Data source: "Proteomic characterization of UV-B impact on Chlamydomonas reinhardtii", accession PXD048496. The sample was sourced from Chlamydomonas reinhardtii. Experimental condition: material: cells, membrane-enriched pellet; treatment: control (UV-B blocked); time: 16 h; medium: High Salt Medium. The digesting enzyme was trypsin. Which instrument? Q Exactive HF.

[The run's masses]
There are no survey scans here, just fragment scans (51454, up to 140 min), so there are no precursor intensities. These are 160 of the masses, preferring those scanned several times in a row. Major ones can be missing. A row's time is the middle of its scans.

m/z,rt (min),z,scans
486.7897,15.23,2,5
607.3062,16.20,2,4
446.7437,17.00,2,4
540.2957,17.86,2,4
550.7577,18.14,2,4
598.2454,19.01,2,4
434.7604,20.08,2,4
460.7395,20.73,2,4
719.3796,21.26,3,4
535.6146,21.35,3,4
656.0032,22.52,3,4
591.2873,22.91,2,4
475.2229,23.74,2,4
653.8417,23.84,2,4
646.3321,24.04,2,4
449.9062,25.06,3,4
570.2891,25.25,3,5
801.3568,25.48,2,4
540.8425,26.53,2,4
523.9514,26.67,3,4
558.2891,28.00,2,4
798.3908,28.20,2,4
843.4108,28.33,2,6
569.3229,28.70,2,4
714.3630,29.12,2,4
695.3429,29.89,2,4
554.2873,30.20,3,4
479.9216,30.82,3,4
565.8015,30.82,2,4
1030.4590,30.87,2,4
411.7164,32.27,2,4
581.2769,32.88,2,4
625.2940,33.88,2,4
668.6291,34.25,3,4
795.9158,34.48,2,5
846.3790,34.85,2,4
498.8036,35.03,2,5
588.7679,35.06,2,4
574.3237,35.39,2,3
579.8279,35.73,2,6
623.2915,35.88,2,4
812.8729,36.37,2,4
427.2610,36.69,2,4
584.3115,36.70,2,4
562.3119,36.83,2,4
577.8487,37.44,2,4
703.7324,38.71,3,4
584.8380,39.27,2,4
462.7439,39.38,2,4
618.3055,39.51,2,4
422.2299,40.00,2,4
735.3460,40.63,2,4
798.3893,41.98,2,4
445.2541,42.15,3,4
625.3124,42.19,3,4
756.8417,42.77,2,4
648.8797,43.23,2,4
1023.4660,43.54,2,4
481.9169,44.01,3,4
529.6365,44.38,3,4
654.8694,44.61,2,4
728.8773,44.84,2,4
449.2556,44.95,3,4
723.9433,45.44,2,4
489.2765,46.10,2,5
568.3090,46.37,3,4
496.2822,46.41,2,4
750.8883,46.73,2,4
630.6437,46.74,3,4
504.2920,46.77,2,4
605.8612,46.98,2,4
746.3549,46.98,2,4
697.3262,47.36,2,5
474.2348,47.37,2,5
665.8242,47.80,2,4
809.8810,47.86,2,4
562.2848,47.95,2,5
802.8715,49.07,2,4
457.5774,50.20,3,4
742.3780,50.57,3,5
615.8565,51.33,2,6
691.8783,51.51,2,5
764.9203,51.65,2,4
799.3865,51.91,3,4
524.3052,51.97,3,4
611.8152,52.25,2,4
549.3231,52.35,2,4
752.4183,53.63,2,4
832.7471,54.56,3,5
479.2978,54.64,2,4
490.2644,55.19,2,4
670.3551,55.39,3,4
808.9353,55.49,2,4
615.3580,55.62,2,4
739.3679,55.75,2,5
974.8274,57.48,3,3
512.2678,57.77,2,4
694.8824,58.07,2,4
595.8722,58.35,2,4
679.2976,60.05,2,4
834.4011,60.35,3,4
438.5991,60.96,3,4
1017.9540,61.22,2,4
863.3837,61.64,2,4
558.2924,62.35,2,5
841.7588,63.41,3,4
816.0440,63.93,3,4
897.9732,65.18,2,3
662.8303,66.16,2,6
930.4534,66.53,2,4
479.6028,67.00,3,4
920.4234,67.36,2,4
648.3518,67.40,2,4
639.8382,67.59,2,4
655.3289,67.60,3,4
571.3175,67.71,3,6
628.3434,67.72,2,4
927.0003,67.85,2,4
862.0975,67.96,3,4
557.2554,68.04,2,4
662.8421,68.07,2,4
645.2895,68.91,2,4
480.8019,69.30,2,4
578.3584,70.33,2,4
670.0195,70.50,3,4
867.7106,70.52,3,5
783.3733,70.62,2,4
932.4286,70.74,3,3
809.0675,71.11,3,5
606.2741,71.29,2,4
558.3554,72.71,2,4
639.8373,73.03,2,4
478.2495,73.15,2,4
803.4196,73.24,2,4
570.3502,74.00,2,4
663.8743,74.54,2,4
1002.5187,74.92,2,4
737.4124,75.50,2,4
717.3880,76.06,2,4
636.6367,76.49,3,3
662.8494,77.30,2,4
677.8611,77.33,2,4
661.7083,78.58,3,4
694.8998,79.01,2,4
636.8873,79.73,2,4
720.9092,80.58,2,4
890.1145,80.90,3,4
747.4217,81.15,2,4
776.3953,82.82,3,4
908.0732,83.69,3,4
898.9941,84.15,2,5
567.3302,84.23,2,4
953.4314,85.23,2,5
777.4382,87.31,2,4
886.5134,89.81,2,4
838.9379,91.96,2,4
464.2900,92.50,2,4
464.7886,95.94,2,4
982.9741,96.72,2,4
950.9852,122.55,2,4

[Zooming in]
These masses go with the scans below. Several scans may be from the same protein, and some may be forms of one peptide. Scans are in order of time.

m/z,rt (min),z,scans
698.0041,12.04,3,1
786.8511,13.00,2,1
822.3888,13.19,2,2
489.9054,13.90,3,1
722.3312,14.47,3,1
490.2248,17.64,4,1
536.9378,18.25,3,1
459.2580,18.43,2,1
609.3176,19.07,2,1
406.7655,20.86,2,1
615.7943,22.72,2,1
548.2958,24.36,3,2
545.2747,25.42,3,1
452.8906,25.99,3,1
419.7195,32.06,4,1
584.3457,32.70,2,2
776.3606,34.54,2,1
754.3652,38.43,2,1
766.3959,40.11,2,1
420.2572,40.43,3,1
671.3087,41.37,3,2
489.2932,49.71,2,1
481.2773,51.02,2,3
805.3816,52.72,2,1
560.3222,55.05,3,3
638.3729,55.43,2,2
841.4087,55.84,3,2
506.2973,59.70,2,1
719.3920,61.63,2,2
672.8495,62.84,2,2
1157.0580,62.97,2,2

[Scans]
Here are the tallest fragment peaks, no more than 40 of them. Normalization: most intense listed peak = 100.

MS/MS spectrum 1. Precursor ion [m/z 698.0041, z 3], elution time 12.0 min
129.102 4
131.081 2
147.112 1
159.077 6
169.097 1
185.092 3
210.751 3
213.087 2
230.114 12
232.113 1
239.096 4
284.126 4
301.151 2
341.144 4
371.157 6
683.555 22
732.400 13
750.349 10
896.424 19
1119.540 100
Peak identities: {"147.112": "y1", "1119.540": "y11", "896.424": "y18(2+)", "159.077": "b2", "230.114": "b3", "301.151": "b4", "129.102": "y1-H2O", "131.081": "a2", "169.097": "AP internal", "185.092": "PD-CO internal", "213.087": "PD internal", "284.126": "APD internal", "371.157": "PDAS internal"}
Proposed peptide: SAAAPDASSSKPAADAYANAQK - 0.60; alternatively something unlisted - 0.40
Source protein: Bifunctional dihydrofolate reductase-thymidylate synthase (CHLRE_17g715900v5, A0A2K3CPY4), if the peptide is right

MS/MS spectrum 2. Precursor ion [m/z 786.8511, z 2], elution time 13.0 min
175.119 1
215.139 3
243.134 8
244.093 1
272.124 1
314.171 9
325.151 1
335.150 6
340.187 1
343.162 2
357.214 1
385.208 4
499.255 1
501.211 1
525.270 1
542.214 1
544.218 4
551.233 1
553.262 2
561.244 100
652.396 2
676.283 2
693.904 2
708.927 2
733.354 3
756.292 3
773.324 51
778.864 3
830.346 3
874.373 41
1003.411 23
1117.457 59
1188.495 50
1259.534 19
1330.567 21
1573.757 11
Peak identities: {"175.119": "y1", "335.150": "y2", "561.244": "y4", "773.324": "y6", "874.373": "y7", "1003.411": "y8", "1117.457": "y9", "1188.495": "y10", "1259.534": "y11", "1330.567": "y12", "243.134": "b2", "314.171": "b3", "385.208": "b4", "544.218": "y4-NH3", "756.292": "y6-NH3", "553.262": "b6-NH3", "215.139": "a2", "357.214": "a4", "244.093": "NE internal", "272.124": "EAA internal", "343.162": "EAAA internal"}
Proposed peptide: LEAAANETPDPEC[Carbamidomethyl]R - 0.99
Source protein: Elongation factor EF-3 (CHLRE_14g615950v5, A0A2K3CXL2)

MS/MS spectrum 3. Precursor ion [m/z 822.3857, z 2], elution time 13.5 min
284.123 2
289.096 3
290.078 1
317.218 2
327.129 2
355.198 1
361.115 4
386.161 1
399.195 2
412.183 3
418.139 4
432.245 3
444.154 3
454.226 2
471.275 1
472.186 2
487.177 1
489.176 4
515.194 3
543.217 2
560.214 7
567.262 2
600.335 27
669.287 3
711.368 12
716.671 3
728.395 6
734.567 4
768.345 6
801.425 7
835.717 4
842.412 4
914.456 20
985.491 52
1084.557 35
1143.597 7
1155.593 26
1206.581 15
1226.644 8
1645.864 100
Peak identities: {"317.218": "y3", "432.245": "y4", "600.335": "y6", "728.395": "y7", "914.456": "y9", "985.491": "y10", "1084.557": "y11", "1155.593": "y12", "1226.644": "y13", "289.096": "b3", "418.139": "b4", "489.176": "b5", "560.214": "b6", "711.368": "y7-NH3", "284.123": "PAD internal", "290.078": "C[Carbamidomethyl]E internal", "361.115": "C[Carbamidomethyl]EA internal", "412.183": "ADQP internal"}
Proposed peptide: AGC[Carbamidomethyl]EAAVAADQPADVAK - 0.99
Source protein: RRM domain-containing protein (CHLRE_12g546700v5, A0A2K3D6H8)

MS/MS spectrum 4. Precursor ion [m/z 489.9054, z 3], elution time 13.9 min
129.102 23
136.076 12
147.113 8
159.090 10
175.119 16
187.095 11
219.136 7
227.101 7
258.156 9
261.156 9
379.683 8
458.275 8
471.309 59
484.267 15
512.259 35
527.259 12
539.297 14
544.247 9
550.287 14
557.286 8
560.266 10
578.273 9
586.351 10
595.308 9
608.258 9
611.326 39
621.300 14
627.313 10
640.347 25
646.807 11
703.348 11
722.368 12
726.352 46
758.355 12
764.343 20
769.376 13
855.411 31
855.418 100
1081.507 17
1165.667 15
Peak identities: {"147.113": "y1", "621.300": "y5", "758.355": "y6", "379.683": "y6(2+)", "855.411": "y7", "1081.507": "y9", "129.102": "y1-H2O", "159.090": "imm(W)"}
Proposed peptide: VWTPEPHC[Carbamidomethyl]NVTK - 0.90
Source protein: Uncharacterized protein (CHLRE_12g559850v5, A8JHR3)

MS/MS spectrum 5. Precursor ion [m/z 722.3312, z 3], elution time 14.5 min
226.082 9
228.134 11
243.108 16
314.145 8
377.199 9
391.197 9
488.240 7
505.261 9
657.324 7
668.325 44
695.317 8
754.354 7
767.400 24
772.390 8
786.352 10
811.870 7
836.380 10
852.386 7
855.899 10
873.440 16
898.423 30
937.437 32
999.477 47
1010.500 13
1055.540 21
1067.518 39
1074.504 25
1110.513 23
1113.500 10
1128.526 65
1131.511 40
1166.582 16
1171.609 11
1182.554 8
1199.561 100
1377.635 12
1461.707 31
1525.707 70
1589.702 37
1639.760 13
Peak identities: {"836.380": "y8", "937.437": "y9", "1074.504": "y10", "1131.511": "y11", "1377.635": "y13", "1589.702": "y15", "852.386": "y16(2+)", "228.134": "b2", "391.197": "b3", "772.390": "y8-CH4SO", "873.440": "y9-CH4SO", "1010.500": "y10-CH4SO", "1067.518": "y11-CH4SO", "1113.500": "y11-H2O", "1166.582": "y12-CH4SO", "1525.707": "y15-CH4SO", "786.352": "y15-H2O(2+)"}
Proposed peptide: INYANPDM[Oxidation]VGHTGDM[Oxidation]AATVR - 0.90
Source protein: phosphoglycerate mutase (2,3-diphosphoglycerate-independent) (CHLRE_06g272050v5, A8HVU5)
Likely co-fragmented peptide: NQAETMVYQTEK (2+, m/z 721.33): b2 243.108, b3 314.145, y3 377.199, y4 505.261, y5 668.325, y8 999.477, y9 1128.526, y10 1199.561

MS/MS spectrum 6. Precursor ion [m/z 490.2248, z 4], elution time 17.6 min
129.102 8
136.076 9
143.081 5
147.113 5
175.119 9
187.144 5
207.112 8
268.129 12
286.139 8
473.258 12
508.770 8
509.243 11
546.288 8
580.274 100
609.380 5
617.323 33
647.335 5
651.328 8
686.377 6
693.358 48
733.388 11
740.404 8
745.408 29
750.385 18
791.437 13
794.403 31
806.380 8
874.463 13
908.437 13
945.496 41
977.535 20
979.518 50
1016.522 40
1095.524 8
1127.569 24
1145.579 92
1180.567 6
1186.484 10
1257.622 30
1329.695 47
Peak identities: {"147.113": "y1", "580.274": "y9(2+)", "129.102": "y1-H2O", "1095.524": "y9-CH4SO", "136.076": "imm(Y)"}
Proposed peptide: VPGM[Oxidation]SDVPHAYDELM[Oxidation]HK - 0.50; alternatively something unlisted - 0.50
Source protein: Uncharacterized protein (CHLRE_12g499800v5, A0A2K3D3A4), if the peptide is right

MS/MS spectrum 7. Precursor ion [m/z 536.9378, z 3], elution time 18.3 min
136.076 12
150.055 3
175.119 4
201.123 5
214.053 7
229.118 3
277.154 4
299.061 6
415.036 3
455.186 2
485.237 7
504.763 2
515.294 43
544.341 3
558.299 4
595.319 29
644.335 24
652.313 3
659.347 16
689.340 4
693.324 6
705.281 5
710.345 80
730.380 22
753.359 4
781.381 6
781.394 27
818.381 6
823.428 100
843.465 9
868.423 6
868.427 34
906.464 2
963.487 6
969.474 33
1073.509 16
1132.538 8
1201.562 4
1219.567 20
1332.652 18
Peak identities: {"175.119": "y1", "515.294": "y5", "644.335": "y6", "781.394": "y7", "868.427": "y8", "969.474": "y9", "485.237": "y9(2+)", "1132.538": "y10", "1219.567": "y11", "1332.652": "y12", "277.154": "b2", "1201.562": "y11-H2O", "455.186": "TSHE internal", "136.076": "imm(Y)"}
Proposed peptide: YILSYTSHEPATAR - 0.99
Source protein: Eukaryotic translation initiation factor 3 subunit B (CHLRE_03g190100v5, A8IRV6)

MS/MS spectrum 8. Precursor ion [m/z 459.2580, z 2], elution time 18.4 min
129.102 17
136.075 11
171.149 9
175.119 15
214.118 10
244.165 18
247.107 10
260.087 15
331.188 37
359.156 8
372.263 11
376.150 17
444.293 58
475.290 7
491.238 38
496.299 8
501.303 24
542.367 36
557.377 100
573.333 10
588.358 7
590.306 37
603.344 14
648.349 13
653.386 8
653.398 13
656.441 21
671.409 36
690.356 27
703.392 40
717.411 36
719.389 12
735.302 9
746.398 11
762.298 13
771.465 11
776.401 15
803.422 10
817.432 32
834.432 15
Peak identities: {"244.165": "y2", "372.263": "y3", "542.367": "y5", "671.409": "y6", "247.107": "b2", "376.150": "b3", "129.102": "y1-H2O", "653.398": "y6-H2O"}
Proposed peptide: [Formyl]-FAEAVKPK - 0.80; alternatively something unlisted - 0.20
Source protein: Uncharacterized protein (CHLRE_07g338050v5, A8JCE9), if the peptide is right

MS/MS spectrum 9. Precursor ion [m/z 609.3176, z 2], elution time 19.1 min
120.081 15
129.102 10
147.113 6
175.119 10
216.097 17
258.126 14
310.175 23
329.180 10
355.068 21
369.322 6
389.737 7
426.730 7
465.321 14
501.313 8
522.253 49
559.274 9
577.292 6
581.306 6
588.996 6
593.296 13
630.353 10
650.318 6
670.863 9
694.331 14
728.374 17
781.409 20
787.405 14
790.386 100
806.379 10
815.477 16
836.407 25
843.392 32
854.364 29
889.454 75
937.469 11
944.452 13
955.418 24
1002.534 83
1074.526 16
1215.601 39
Peak identities: {"175.119": "y1", "501.313": "y4", "630.353": "y5", "790.386": "y6", "889.454": "y7", "1002.534": "y8", "216.097": "b2", "329.180": "b3", "944.452": "b8"}
Proposed peptide: SQLVC[Carbamidomethyl]EVQVR - 0.99
Source protein: BING4 C-terminal domain-containing protein (CHLRE_12g502800v5, A8IJG8)

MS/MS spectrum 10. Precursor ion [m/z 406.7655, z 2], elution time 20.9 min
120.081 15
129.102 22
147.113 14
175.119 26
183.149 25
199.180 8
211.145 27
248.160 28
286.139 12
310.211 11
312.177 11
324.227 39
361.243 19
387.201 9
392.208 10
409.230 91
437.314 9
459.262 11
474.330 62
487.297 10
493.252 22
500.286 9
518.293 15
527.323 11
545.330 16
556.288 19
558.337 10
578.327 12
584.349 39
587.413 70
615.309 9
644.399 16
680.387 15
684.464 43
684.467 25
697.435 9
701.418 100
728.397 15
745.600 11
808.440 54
Peak identities: {"147.113": "y1", "248.160": "y2", "361.243": "y3", "474.330": "y4", "587.413": "y5", "684.464": "y6", "129.102": "y1-H2O", "324.227": "PLL internal", "437.314": "PLLI internal"}
Proposed peptide: GAPLLITK - 0.99
Source protein: NAD(P) transhydrogenase, mitochondrial (CHLRE_01g054500v5, A8JCP5)
Likely co-fragmented peptide: VPLVGAGTIPHR (3+, m/z 406.24): y1 175.119, b3 310.211, y2 312.177, y3 409.230, y6 680.387, y8 808.440

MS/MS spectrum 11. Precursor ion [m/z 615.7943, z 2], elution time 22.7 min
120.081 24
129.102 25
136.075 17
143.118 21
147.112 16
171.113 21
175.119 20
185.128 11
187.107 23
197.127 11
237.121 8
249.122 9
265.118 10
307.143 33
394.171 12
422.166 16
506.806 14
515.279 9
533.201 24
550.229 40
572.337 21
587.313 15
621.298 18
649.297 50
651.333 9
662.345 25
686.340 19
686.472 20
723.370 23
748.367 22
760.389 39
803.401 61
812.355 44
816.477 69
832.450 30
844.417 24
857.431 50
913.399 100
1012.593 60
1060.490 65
Peak identities: {"147.112": "y1", "307.143": "y2", "422.166": "y3", "550.229": "y4", "649.297": "y5", "812.355": "y6", "913.399": "y7", "1060.490": "y8", "171.113": "b2", "129.102": "y1-H2O", "533.201": "y4-NH3", "143.118": "a2", "237.121": "TY-CO internal", "249.122": "FT internal", "265.118": "TY internal", "120.081": "imm(F)", "136.075": "imm(Y)"}
Proposed peptide: AVFTYVQDC[Carbamidomethyl]K - 0.99
Source protein: Pherophorin domain-containing protein (CHLRE_12g549000v5, A8IYF5)

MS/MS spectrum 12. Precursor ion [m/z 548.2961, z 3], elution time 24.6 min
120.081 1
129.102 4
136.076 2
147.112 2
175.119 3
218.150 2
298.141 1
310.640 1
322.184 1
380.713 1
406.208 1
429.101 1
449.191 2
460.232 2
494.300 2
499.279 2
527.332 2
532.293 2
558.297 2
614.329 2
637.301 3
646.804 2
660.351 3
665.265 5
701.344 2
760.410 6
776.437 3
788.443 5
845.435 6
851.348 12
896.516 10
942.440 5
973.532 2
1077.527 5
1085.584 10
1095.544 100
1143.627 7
Peak identities: {"147.112": "y1", "218.150": "y2", "660.351": "y6", "788.443": "y7", "1085.584": "y10", "558.297": "b5", "129.102": "y1-H2O", "494.300": "b5-CH4SO", "1095.544": "b10-NH3", "298.141": "PAE internal"}
Proposed peptide: M[Oxidation]PSLLPAEKEAEIAK - 0.65; alternatively something unlisted - 0.35
Source protein: Eukaryotic translation initiation factor 3 subunit B (CHLRE_03g190100v5, A8IRV6), if the peptide is right

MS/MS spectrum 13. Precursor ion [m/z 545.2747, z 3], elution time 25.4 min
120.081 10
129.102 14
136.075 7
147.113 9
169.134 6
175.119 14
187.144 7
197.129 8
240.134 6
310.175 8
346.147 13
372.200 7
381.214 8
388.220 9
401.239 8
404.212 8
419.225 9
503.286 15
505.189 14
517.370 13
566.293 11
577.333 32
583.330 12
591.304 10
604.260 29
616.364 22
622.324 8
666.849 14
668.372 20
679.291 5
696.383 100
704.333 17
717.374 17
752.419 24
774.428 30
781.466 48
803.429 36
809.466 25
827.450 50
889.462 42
Peak identities: {"147.113": "y1", "310.175": "y2", "381.214": "y3", "577.333": "y5", "803.429": "y7", "197.129": "b2", "604.260": "b5", "129.102": "y1-H2O", "169.134": "a2", "136.075": "imm(Y)"}
Proposed peptide: VPDEYVQPEPVAYK - 0.99
Source protein: Eukaryotic translation initiation factor 3 subunit B (CHLRE_03g190100v5, A8IRV6)

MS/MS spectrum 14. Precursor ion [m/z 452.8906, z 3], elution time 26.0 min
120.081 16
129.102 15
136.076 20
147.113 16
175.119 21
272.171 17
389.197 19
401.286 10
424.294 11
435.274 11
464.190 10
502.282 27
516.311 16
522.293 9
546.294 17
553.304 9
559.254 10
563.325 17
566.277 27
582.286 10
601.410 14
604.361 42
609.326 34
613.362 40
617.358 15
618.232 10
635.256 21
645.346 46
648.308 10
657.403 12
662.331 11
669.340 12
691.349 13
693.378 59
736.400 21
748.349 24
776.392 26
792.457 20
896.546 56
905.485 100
Peak identities: {"147.113": "y1", "522.293": "y4", "609.326": "y5", "464.190": "b3", "635.256": "b5", "748.349": "b6", "129.102": "y1-H2O", "618.232": "b5-NH3", "120.081": "imm(F)", "136.076": "imm(Y)"}
Proposed peptide: YYHGNLSEFVK - 0.99
Source protein: Elongation factor EF-3 (CHLRE_14g615950v5, A0A2K3CXL2)

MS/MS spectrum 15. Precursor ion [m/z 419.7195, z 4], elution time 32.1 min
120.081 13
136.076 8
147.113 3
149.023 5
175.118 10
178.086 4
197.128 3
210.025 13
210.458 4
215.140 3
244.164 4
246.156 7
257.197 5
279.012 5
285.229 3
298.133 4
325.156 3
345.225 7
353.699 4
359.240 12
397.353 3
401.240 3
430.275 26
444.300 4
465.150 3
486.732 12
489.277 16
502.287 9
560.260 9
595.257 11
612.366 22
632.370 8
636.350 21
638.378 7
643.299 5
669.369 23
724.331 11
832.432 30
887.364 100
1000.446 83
Peak identities: {"175.118": "y1", "246.156": "y2", "359.240": "y3", "430.275": "y4", "887.364": "b7", "1000.446": "b8", "120.081": "imm(F)", "136.076": "imm(Y)"}
Proposed peptide: YEHERGDLFVALAR - 0.90
Source protein: Uncharacterized protein (CHLRE_07g338050v5, A8JCE9)

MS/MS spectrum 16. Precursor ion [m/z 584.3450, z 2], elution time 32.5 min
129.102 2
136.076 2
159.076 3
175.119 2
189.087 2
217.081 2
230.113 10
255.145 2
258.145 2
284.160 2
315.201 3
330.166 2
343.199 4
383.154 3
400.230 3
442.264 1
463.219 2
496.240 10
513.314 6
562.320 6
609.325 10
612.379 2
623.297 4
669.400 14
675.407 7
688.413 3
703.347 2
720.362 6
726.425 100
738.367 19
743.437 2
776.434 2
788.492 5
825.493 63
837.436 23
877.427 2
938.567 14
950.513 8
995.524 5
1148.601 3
Peak identities: {"175.119": "y1", "400.230": "y4", "513.314": "y5", "612.379": "y6", "669.400": "y7", "726.425": "y8", "938.567": "y10", "159.076": "b2", "230.113": "b3", "343.199": "b4", "442.264": "b5", "825.493": "b10", "255.145": "y2-NH3", "315.201": "a4"}
Proposed peptide: TGALVGGVLGAPR - 0.99
Source protein: Uncharacterized protein (CHLRE_12g532100v5, A0A2K3D4W3)
Likely co-fragmented peptide: DTLVELGYEK (2+, m/z 583.80): b2 217.081, b3 330.166, y4 496.240, y5 609.325, y6 738.367, y7 837.436, y8 950.513

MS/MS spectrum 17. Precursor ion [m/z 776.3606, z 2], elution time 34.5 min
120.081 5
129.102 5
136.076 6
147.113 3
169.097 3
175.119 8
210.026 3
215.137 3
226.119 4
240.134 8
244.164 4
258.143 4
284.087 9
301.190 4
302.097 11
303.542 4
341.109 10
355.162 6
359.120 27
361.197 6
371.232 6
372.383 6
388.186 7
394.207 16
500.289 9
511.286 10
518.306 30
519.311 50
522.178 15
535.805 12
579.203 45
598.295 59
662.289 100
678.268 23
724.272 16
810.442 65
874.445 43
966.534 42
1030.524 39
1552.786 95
Peak identities: {"662.289": "y5", "874.445": "y7", "1030.524": "y9", "302.097": "b3", "359.120": "b4", "522.178": "b5", "579.203": "b6", "678.268": "b7", "598.295": "y5-CH4SO", "810.442": "y7-CH4SO", "966.534": "y9-CH4SO", "284.087": "b3-H2O", "341.109": "b4-H2O", "136.076": "imm(Y)"}
Proposed peptide: [Formyl]-ESGGYGVIVPQM[Oxidation]RD - 0.40; alternatively something unlisted - 0.60
Source protein: Sigma 54 modulation/S30EA ribosomal protein C-terminal domain-containing protein (CHLRE_05g237450v5, A0A2K3DSW0), if the peptide is right

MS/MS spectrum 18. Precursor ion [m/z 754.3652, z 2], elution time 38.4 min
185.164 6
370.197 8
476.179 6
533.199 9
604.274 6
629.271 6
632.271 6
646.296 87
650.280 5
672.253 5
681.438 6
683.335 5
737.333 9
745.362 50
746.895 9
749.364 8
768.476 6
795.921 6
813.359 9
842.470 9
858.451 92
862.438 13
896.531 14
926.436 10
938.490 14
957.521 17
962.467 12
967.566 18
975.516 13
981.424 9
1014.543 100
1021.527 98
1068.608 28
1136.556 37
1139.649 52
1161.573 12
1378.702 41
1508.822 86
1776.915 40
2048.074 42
Peak identities: {"646.296": "y5", "745.362": "y6", "858.451": "y7", "957.521": "y8", "1014.543": "y9", "1378.702": "y13", "650.280": "b7", "862.438": "b9", "629.271": "y5-NH3", "476.179": "b5-H2O", "533.199": "b6-H2O", "632.271": "b7-H2O"}
Proposed peptide: ESGGYGVIVPQMRD - 0.90
Source protein: Sigma 54 modulation/S30EA ribosomal protein C-terminal domain-containing protein (CHLRE_05g237450v5, A0A2K3DSW0)

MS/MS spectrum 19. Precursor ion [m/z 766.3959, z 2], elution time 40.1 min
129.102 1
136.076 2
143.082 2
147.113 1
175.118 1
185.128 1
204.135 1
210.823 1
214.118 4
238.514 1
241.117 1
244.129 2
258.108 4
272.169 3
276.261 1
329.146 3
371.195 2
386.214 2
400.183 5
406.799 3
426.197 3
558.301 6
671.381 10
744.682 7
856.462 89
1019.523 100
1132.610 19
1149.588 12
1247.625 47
Peak identities: {"175.118": "y1", "272.169": "y2", "386.214": "y4", "558.301": "y6", "671.381": "y7", "856.462": "y9", "1019.523": "y10", "1132.610": "y11", "1247.625": "y12", "143.082": "b2", "214.118": "b3", "400.183": "b5", "258.108": "AAD internal", "329.146": "AAAD internal", "371.195": "AADL internal", "136.076": "imm(Y)"}
Proposed peptide: AAAADLYGQLTAGGPR - 0.99
Source protein: Acyl-coenzyme A oxidase (CHLRE_16g687350v5, A0A2K3CUM5)

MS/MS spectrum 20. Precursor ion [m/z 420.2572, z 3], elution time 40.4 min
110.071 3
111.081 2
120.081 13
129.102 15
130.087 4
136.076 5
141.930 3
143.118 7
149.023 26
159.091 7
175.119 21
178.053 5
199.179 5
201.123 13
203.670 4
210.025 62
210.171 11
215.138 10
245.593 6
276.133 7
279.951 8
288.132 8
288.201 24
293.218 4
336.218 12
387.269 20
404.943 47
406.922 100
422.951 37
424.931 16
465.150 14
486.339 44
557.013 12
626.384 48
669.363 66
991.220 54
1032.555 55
Peak identities: {"175.119": "y1", "288.201": "y2", "387.269": "y3", "486.339": "y4", "626.384": "b6"}
Proposed peptide: LKVDIGM[Oxidation]VVIR - 0.99
Source protein: Small nuclear ribonucleoprotein G (CHLRE_13g566050v5, A8HRS8)

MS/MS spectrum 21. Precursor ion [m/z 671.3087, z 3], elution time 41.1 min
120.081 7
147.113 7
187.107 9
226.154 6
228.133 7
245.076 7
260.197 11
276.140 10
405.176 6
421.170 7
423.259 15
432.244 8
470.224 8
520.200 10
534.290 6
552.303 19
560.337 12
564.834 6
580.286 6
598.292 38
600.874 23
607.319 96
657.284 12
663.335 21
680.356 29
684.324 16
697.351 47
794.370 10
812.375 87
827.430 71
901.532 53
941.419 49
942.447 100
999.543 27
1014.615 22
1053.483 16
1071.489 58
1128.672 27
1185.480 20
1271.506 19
Peak identities: {"147.113": "y1", "260.197": "y2", "423.259": "y3", "552.303": "y4", "680.356": "y5", "827.430": "y6", "942.447": "y7", "1071.489": "y8", "697.351": "b7", "812.375": "b8", "941.419": "b9", "1185.480": "b11", "534.290": "y4-H2O", "663.335": "y5-NH3", "1053.483": "y8-H2O", "794.370": "b8-H2O", "226.154": "PK internal", "245.076": "ED internal", "405.176": "FQE internal", "421.170": "QEY internal", "470.224": "PKED internal", "520.200": "EDFQ internal", "120.081": "imm(F)"}
Proposed peptide: AGPKEDVDEEDFQEYLK - 0.99
Source protein: Sigma 54 modulation/S30EA ribosomal protein C-terminal domain-containing protein (CHLRE_05g237450v5, A0A2K3DSW0)

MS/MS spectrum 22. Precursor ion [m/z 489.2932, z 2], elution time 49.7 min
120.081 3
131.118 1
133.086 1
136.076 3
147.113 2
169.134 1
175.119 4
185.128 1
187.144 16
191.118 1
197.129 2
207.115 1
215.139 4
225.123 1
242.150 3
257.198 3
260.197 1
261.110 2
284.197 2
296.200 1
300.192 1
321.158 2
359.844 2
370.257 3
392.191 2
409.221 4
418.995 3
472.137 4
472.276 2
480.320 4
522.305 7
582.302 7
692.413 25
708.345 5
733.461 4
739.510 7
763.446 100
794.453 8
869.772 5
Peak identities: {"175.119": "y1", "409.221": "y3", "522.305": "y4", "692.413": "y6", "763.446": "y7", "215.139": "b2", "321.158": "y2-NH3", "392.191": "y3-NH3", "197.129": "b2-H2O", "187.144": "a2", "185.128": "LA internal", "242.150": "LAG internal", "284.197": "GLL internal", "136.076": "imm(Y)"}
Proposed peptide: TLAGLLAYR - 0.99
Source protein: Acyl-coenzyme A oxidase (CHLRE_16g687350v5, A0A2K3CUM5)

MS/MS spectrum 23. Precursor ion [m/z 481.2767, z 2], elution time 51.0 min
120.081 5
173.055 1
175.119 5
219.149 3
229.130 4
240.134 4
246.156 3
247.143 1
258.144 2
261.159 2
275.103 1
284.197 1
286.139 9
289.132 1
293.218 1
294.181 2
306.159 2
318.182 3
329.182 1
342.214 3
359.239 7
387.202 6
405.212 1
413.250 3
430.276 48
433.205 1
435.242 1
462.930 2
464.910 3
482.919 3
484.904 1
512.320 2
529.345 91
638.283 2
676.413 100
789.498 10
Against scan 15, this peptide measures about 714.31 Da lighter. The peaks in common include that scan's y1, y2, y3 and y4. Shifted by that mass: that scan's b7 to 173.055 (b2 here), b8 to 286.139 (b3 here).
Peak identities: {"175.119": "y1", "246.156": "y2", "359.239": "y3", "430.276": "y4", "529.345": "y5", "676.413": "y6", "789.498": "y7", "173.055": "b2", "286.139": "b3", "433.205": "b4", "229.130": "y2-NH3", "342.214": "y3-NH3", "413.250": "y4-NH3", "512.320": "y5-NH3", "258.144": "a3", "405.212": "a4", "219.149": "FV-CO internal", "247.143": "FV internal", "261.159": "LF internal", "284.197": "VAL internal", "318.182": "FVA internal", "120.081": "imm(F)"}
Proposed peptide: GDLFVALAR - 0.99
Source protein: Uncharacterized protein (CHLRE_07g338050v5, A8JCE9)

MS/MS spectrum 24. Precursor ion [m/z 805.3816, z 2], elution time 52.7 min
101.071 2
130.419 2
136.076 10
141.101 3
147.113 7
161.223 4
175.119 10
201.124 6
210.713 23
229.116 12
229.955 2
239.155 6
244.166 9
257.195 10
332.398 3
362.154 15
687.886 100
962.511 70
Peak identities: none
Proposed peptide: no reliable match

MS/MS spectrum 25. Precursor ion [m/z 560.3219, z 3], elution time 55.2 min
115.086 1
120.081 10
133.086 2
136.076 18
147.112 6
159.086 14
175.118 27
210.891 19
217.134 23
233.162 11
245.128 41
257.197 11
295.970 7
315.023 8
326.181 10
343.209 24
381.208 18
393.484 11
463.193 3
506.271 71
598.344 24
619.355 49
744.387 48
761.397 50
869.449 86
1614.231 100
Peak identities: {"175.118": "y1", "343.209": "y3", "506.271": "y4", "619.355": "y5", "869.449": "y7", "326.181": "y3-NH3", "245.128": "y4-NH3(2+)", "136.076": "imm(Y)"}
Proposed peptide: IKEGAVLVSYLYPAR - 0.90
Source protein: NAD(P) transhydrogenase, mitochondrial (CHLRE_01g054500v5, A8JCP5)

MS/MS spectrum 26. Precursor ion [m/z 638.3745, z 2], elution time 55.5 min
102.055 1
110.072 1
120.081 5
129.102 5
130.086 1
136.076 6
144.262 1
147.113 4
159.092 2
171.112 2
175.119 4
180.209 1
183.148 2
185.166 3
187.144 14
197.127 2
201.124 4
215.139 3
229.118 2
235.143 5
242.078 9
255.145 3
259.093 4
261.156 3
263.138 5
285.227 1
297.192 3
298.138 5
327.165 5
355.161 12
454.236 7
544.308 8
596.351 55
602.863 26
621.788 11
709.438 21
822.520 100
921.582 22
Peak identities: {"175.119": "y1", "709.438": "y7", "822.520": "y8", "229.118": "b2", "201.124": "a2"}
Proposed peptide: LDPGALAGPPLVR - 0.90
Source protein: Protein DETOXIFICATION (CHLRE_10g445850v5, A0A2K3DAT9)

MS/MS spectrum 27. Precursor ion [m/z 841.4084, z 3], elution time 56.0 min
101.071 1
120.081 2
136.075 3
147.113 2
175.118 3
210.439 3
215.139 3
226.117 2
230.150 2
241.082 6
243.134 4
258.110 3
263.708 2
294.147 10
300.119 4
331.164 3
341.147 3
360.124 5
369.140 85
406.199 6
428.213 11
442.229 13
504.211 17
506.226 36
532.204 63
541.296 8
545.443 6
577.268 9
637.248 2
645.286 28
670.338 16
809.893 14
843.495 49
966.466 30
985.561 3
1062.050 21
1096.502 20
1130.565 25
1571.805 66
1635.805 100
Peak identities: {"147.113": "y1", "294.147": "y2", "506.226": "y4", "577.268": "y5", "966.466": "y8", "1635.805": "y14", "241.082": "b2", "369.140": "b3", "532.204": "b4", "645.286": "b5", "230.150": "y2-CH4SO", "442.229": "y4-CH4SO", "1571.805": "y14-CH4SO", "809.893": "y14-NH3(2+)", "341.147": "a3", "504.211": "a4", "215.139": "LE-CO internal", "243.134": "LE internal", "258.110": "EQ internal", "300.119": "PSD internal", "331.164": "SDK internal", "360.124": "PDM[Oxidation] internal", "406.199": "YLE internal", "428.213": "PSDK internal", "541.296": "PSDKI internal", "670.338": "PSDKIE internal", "101.071": "imm(Q)", "120.081": "imm(F)", "136.075": "imm(Y)"}
Proposed peptide: [Gln->pyro-Glu]-QEQYLEIPSDKIEFNKAPDM[Oxidation]K - 0.99
Source protein: phosphoglycerate mutase (2,3-diphosphoglycerate-independent) (CHLRE_06g272050v5, A8HVU5)

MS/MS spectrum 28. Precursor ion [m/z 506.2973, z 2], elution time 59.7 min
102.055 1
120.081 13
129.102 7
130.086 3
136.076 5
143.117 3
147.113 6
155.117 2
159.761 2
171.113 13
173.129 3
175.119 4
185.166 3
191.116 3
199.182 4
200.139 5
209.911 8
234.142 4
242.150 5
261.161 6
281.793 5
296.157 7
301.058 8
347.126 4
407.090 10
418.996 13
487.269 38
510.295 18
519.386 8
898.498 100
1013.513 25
Peak identities: {"147.113": "y1", "510.295": "y4", "898.498": "y8", "171.113": "b2", "242.150": "b3", "129.102": "y1-H2O", "130.086": "y1-NH3", "143.117": "a2", "261.161": "FL internal", "120.081": "imm(F)", "136.076": "imm(Y)"}
Proposed peptide: LGAFLSYIK - 0.98
Source protein: RRM domain-containing protein (CHLRE_12g546700v5, A0A2K3D6H8)

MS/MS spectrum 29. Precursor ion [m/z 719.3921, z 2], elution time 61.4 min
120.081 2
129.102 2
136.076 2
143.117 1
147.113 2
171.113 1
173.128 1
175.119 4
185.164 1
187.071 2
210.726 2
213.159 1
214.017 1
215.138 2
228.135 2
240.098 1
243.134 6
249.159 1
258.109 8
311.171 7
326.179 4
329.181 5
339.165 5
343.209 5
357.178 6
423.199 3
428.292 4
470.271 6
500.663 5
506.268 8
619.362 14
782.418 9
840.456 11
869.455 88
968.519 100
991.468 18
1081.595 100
Compared with scan 25, the neutral mass is about 241.17 Da lighter. The peaks in common include scan 25's y1, y3, y4, y5 and y7.
Peak identities: {"175.119": "y1", "343.209": "y3", "506.268": "y4", "619.362": "y5", "782.418": "y6", "869.455": "y7", "968.519": "y8", "1081.595": "y9", "187.071": "b2", "258.109": "b3", "357.178": "b4", "326.179": "y3-NH3", "240.098": "b3-H2O", "339.165": "b4-H2O", "329.181": "a4", "143.117": "AV-CO internal", "171.113": "AV internal", "185.164": "VL-CO internal", "213.159": "VL internal", "228.135": "GAV internal", "136.076": "imm(Y)"}
Proposed peptide: EGAVLVSYLYPAR - 0.99
Source protein: NAD(P) transhydrogenase, mitochondrial (CHLRE_01g054500v5, A8JCP5)

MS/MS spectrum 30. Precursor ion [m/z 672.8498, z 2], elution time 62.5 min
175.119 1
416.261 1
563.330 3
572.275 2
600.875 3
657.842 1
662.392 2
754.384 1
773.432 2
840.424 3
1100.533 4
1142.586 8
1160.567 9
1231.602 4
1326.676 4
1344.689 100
Peak identities: none
Proposed peptide: no confident match

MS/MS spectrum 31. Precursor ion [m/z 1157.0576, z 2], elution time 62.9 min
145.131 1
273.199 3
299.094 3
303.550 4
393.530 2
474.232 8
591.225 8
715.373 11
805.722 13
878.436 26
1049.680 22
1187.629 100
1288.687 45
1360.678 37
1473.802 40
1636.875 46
Peak identities: {"474.232": "y4", "715.373": "y6", "878.436": "y7", "1288.687": "y11"}
Proposed peptide: EVTM[Oxidation]AEYNATPLVYLQSPDR - 0.90
Source protein: Uncharacterized protein (CHLRE_12g499800v5, A0A2K3D3A4)

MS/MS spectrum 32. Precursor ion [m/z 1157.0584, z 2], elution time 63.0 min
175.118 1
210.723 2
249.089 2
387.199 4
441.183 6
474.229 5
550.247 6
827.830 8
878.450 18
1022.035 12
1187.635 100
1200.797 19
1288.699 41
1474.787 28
The same precursor as scan 31 and at about the same time. Recurring here: scan 31's y4, y7 and y11.
Peak identities: {"175.118": "y1", "387.199": "y3", "474.229": "y4", "878.450": "y7", "1187.635": "y10", "1288.699": "y11", "249.089": "TM[Oxidation] internal"}
Proposed peptide: EVTM[Oxidation]AEYNATPLVYLQSPDR - 0.90
Source protein: Uncharacterized protein (CHLRE_12g499800v5, A0A2K3D3A4)

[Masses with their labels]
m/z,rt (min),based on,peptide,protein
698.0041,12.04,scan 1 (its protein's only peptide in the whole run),SAAAPDASSSKPAADAYANAQK (uncertain),"Bifunctional dihydrofolate reductase-thymidylate synthase (A0A2K3CPY4), if the peptide is right (rests on one peptide)"
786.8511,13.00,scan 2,LEAAANETPDPEC[Carbamidomethyl]R,Elongation factor EF-3 (A0A2K3CXL2)
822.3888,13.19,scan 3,AGC[Carbamidomethyl]EAAVAADQPADVAK,RRM domain-containing protein (A0A2K3D6H8)
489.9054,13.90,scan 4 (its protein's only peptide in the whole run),VWTPEPHC[Carbamidomethyl]NVTK,Uncharacterized protein (A8JHR3) (rests on one peptide)
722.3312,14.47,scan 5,INYANPDM[Oxidation]VGHTGDM[Oxidation]AATVR,"phosphoglycerate mutase (2,3-diphosphoglycerate-independent) (A8HVU5)"
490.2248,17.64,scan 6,VPGM[Oxidation]SDVPHAYDELM[Oxidation]HK (only a guess),"Uncharacterized protein (A0A2K3D3A4), if the peptide is right"
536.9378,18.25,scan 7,YILSYTSHEPATAR,Eukaryotic translation initiation factor 3 subunit B (A8IRV6)
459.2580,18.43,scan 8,[Formyl]-FAEAVKPK (uncertain),"Uncharacterized protein (A8JCE9), if the peptide is right"
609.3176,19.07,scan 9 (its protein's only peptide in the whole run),SQLVC[Carbamidomethyl]EVQVR,BING4 C-terminal domain-containing protein (A8IJG8) (rests on one peptide)
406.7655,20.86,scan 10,GAPLLITK,"NAD(P) transhydrogenase, mitochondrial (A8JCP5)"
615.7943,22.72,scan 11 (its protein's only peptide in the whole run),AVFTYVQDC[Carbamidomethyl]K,Pherophorin domain-containing protein (A8IYF5) (rests on one peptide)
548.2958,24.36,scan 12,M[Oxidation]PSLLPAEKEAEIAK (uncertain),"Eukaryotic translation initiation factor 3 subunit B (A8IRV6), if the peptide is right"
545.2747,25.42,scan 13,VPDEYVQPEPVAYK,Eukaryotic translation initiation factor 3 subunit B (A8IRV6)
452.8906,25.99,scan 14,YYHGNLSEFVK,Elongation factor EF-3 (A0A2K3CXL2)
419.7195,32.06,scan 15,YEHERGDLFVALAR,Uncharacterized protein (A8JCE9)
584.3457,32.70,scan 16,TGALVGGVLGAPR,Uncharacterized protein (A0A2K3D4W3)
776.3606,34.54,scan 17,[Formyl]-ESGGYGVIVPQM[Oxidation]RD (only a guess),"Sigma 54 modulation/S30EA ribosomal protein C-terminal domain-containing protein (A0A2K3DSW0), if the peptide is right"
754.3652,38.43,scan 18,ESGGYGVIVPQMRD,Sigma 54 modulation/S30EA ribosomal protein C-terminal domain-containing protein (A0A2K3DSW0)
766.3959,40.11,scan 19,AAAADLYGQLTAGGPR,Acyl-coenzyme A oxidase (A0A2K3CUM5)
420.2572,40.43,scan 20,LKVDIGM[Oxidation]VVIR,Small nuclear ribonucleoprotein G (A8HRS8)
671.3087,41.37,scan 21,AGPKEDVDEEDFQEYLK,Sigma 54 modulation/S30EA ribosomal protein C-terminal domain-containing protein (A0A2K3DSW0)
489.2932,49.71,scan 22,TLAGLLAYR,Acyl-coenzyme A oxidase (A0A2K3CUM5)
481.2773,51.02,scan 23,GDLFVALAR,Uncharacterized protein (A8JCE9)
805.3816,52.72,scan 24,unknown,-
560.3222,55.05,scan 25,IKEGAVLVSYLYPAR,"NAD(P) transhydrogenase, mitochondrial (A8JCP5)"
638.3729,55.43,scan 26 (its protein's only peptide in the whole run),LDPGALAGPPLVR,Protein DETOXIFICATION (A0A2K3DAT9) (rests on one peptide)
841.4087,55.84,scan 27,[Gln->pyro-Glu]-QEQYLEIPSDKIEFNKAPDM[Oxidation]K,"phosphoglycerate mutase (2,3-diphosphoglycerate-independent) (A8HVU5)"
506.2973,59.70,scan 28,LGAFLSYIK,RRM domain-containing protein (A0A2K3D6H8)
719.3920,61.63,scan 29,EGAVLVSYLYPAR,"NAD(P) transhydrogenase, mitochondrial (A8JCP5)"
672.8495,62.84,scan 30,unknown,-
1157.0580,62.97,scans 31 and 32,EVTM[Oxidation]AEYNATPLVYLQSPDR,Uncharacterized protein (A0A2K3D3A4)

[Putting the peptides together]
- Scans 2 and 14: 2 peptides of Elongation factor EF-3 (CHLRE_14g615950v5, A0A2K3CXL2). These scans cover residues 372-385 and 716-726 of its 1073 residues.
- Scans 3 and 28: 2 peptides of RRM domain-containing protein (CHLRE_12g546700v5, A0A2K3D6H8). These scans cover residues 288-313 of its 969 residues.
- Scans 5 and 27: 2 peptides of phosphoglycerate mutase (2,3-diphosphoglycerate-independent) (CHLRE_06g272050v5, A8HVU5). These scans cover residues 452-472 and 494-513 of its 626 residues.
- Scans 7 and 13: 2 peptides of Eukaryotic translation initiation factor 3 subunit B (CHLRE_03g190100v5, A8IRV6). These scans cover residues 161-174 and 273-286 of its 718 residues. Scan 12 may belong here too.
- Scans 10, 25 and 29: 3 peptides of NAD(P) transhydrogenase, mitochondrial (CHLRE_01g054500v5, A8JCP5). These scans cover residues 152-166 and 332-339 of its 1094 residues.
- Scans 15 and 23: 2 peptides of Uncharacterized protein (CHLRE_07g338050v5, A8JCE9). These scans cover residues 232-245 of its 366 residues. Scan 8 may belong here too.
- Scans 18 and 21: 2 peptides of Sigma 54 modulation/S30EA ribosomal protein C-terminal domain-containing protein (CHLRE_05g237450v5, A0A2K3DSW0). These scans cover residues 181-197 and 272-285 of its 285 residues. Scan 17 may belong here too.
- Scans 19 and 22: 2 peptides of Acyl-coenzyme A oxidase (CHLRE_16g687350v5, A0A2K3CUM5). These scans cover residues 475-483 and 589-604 of its 632 residues.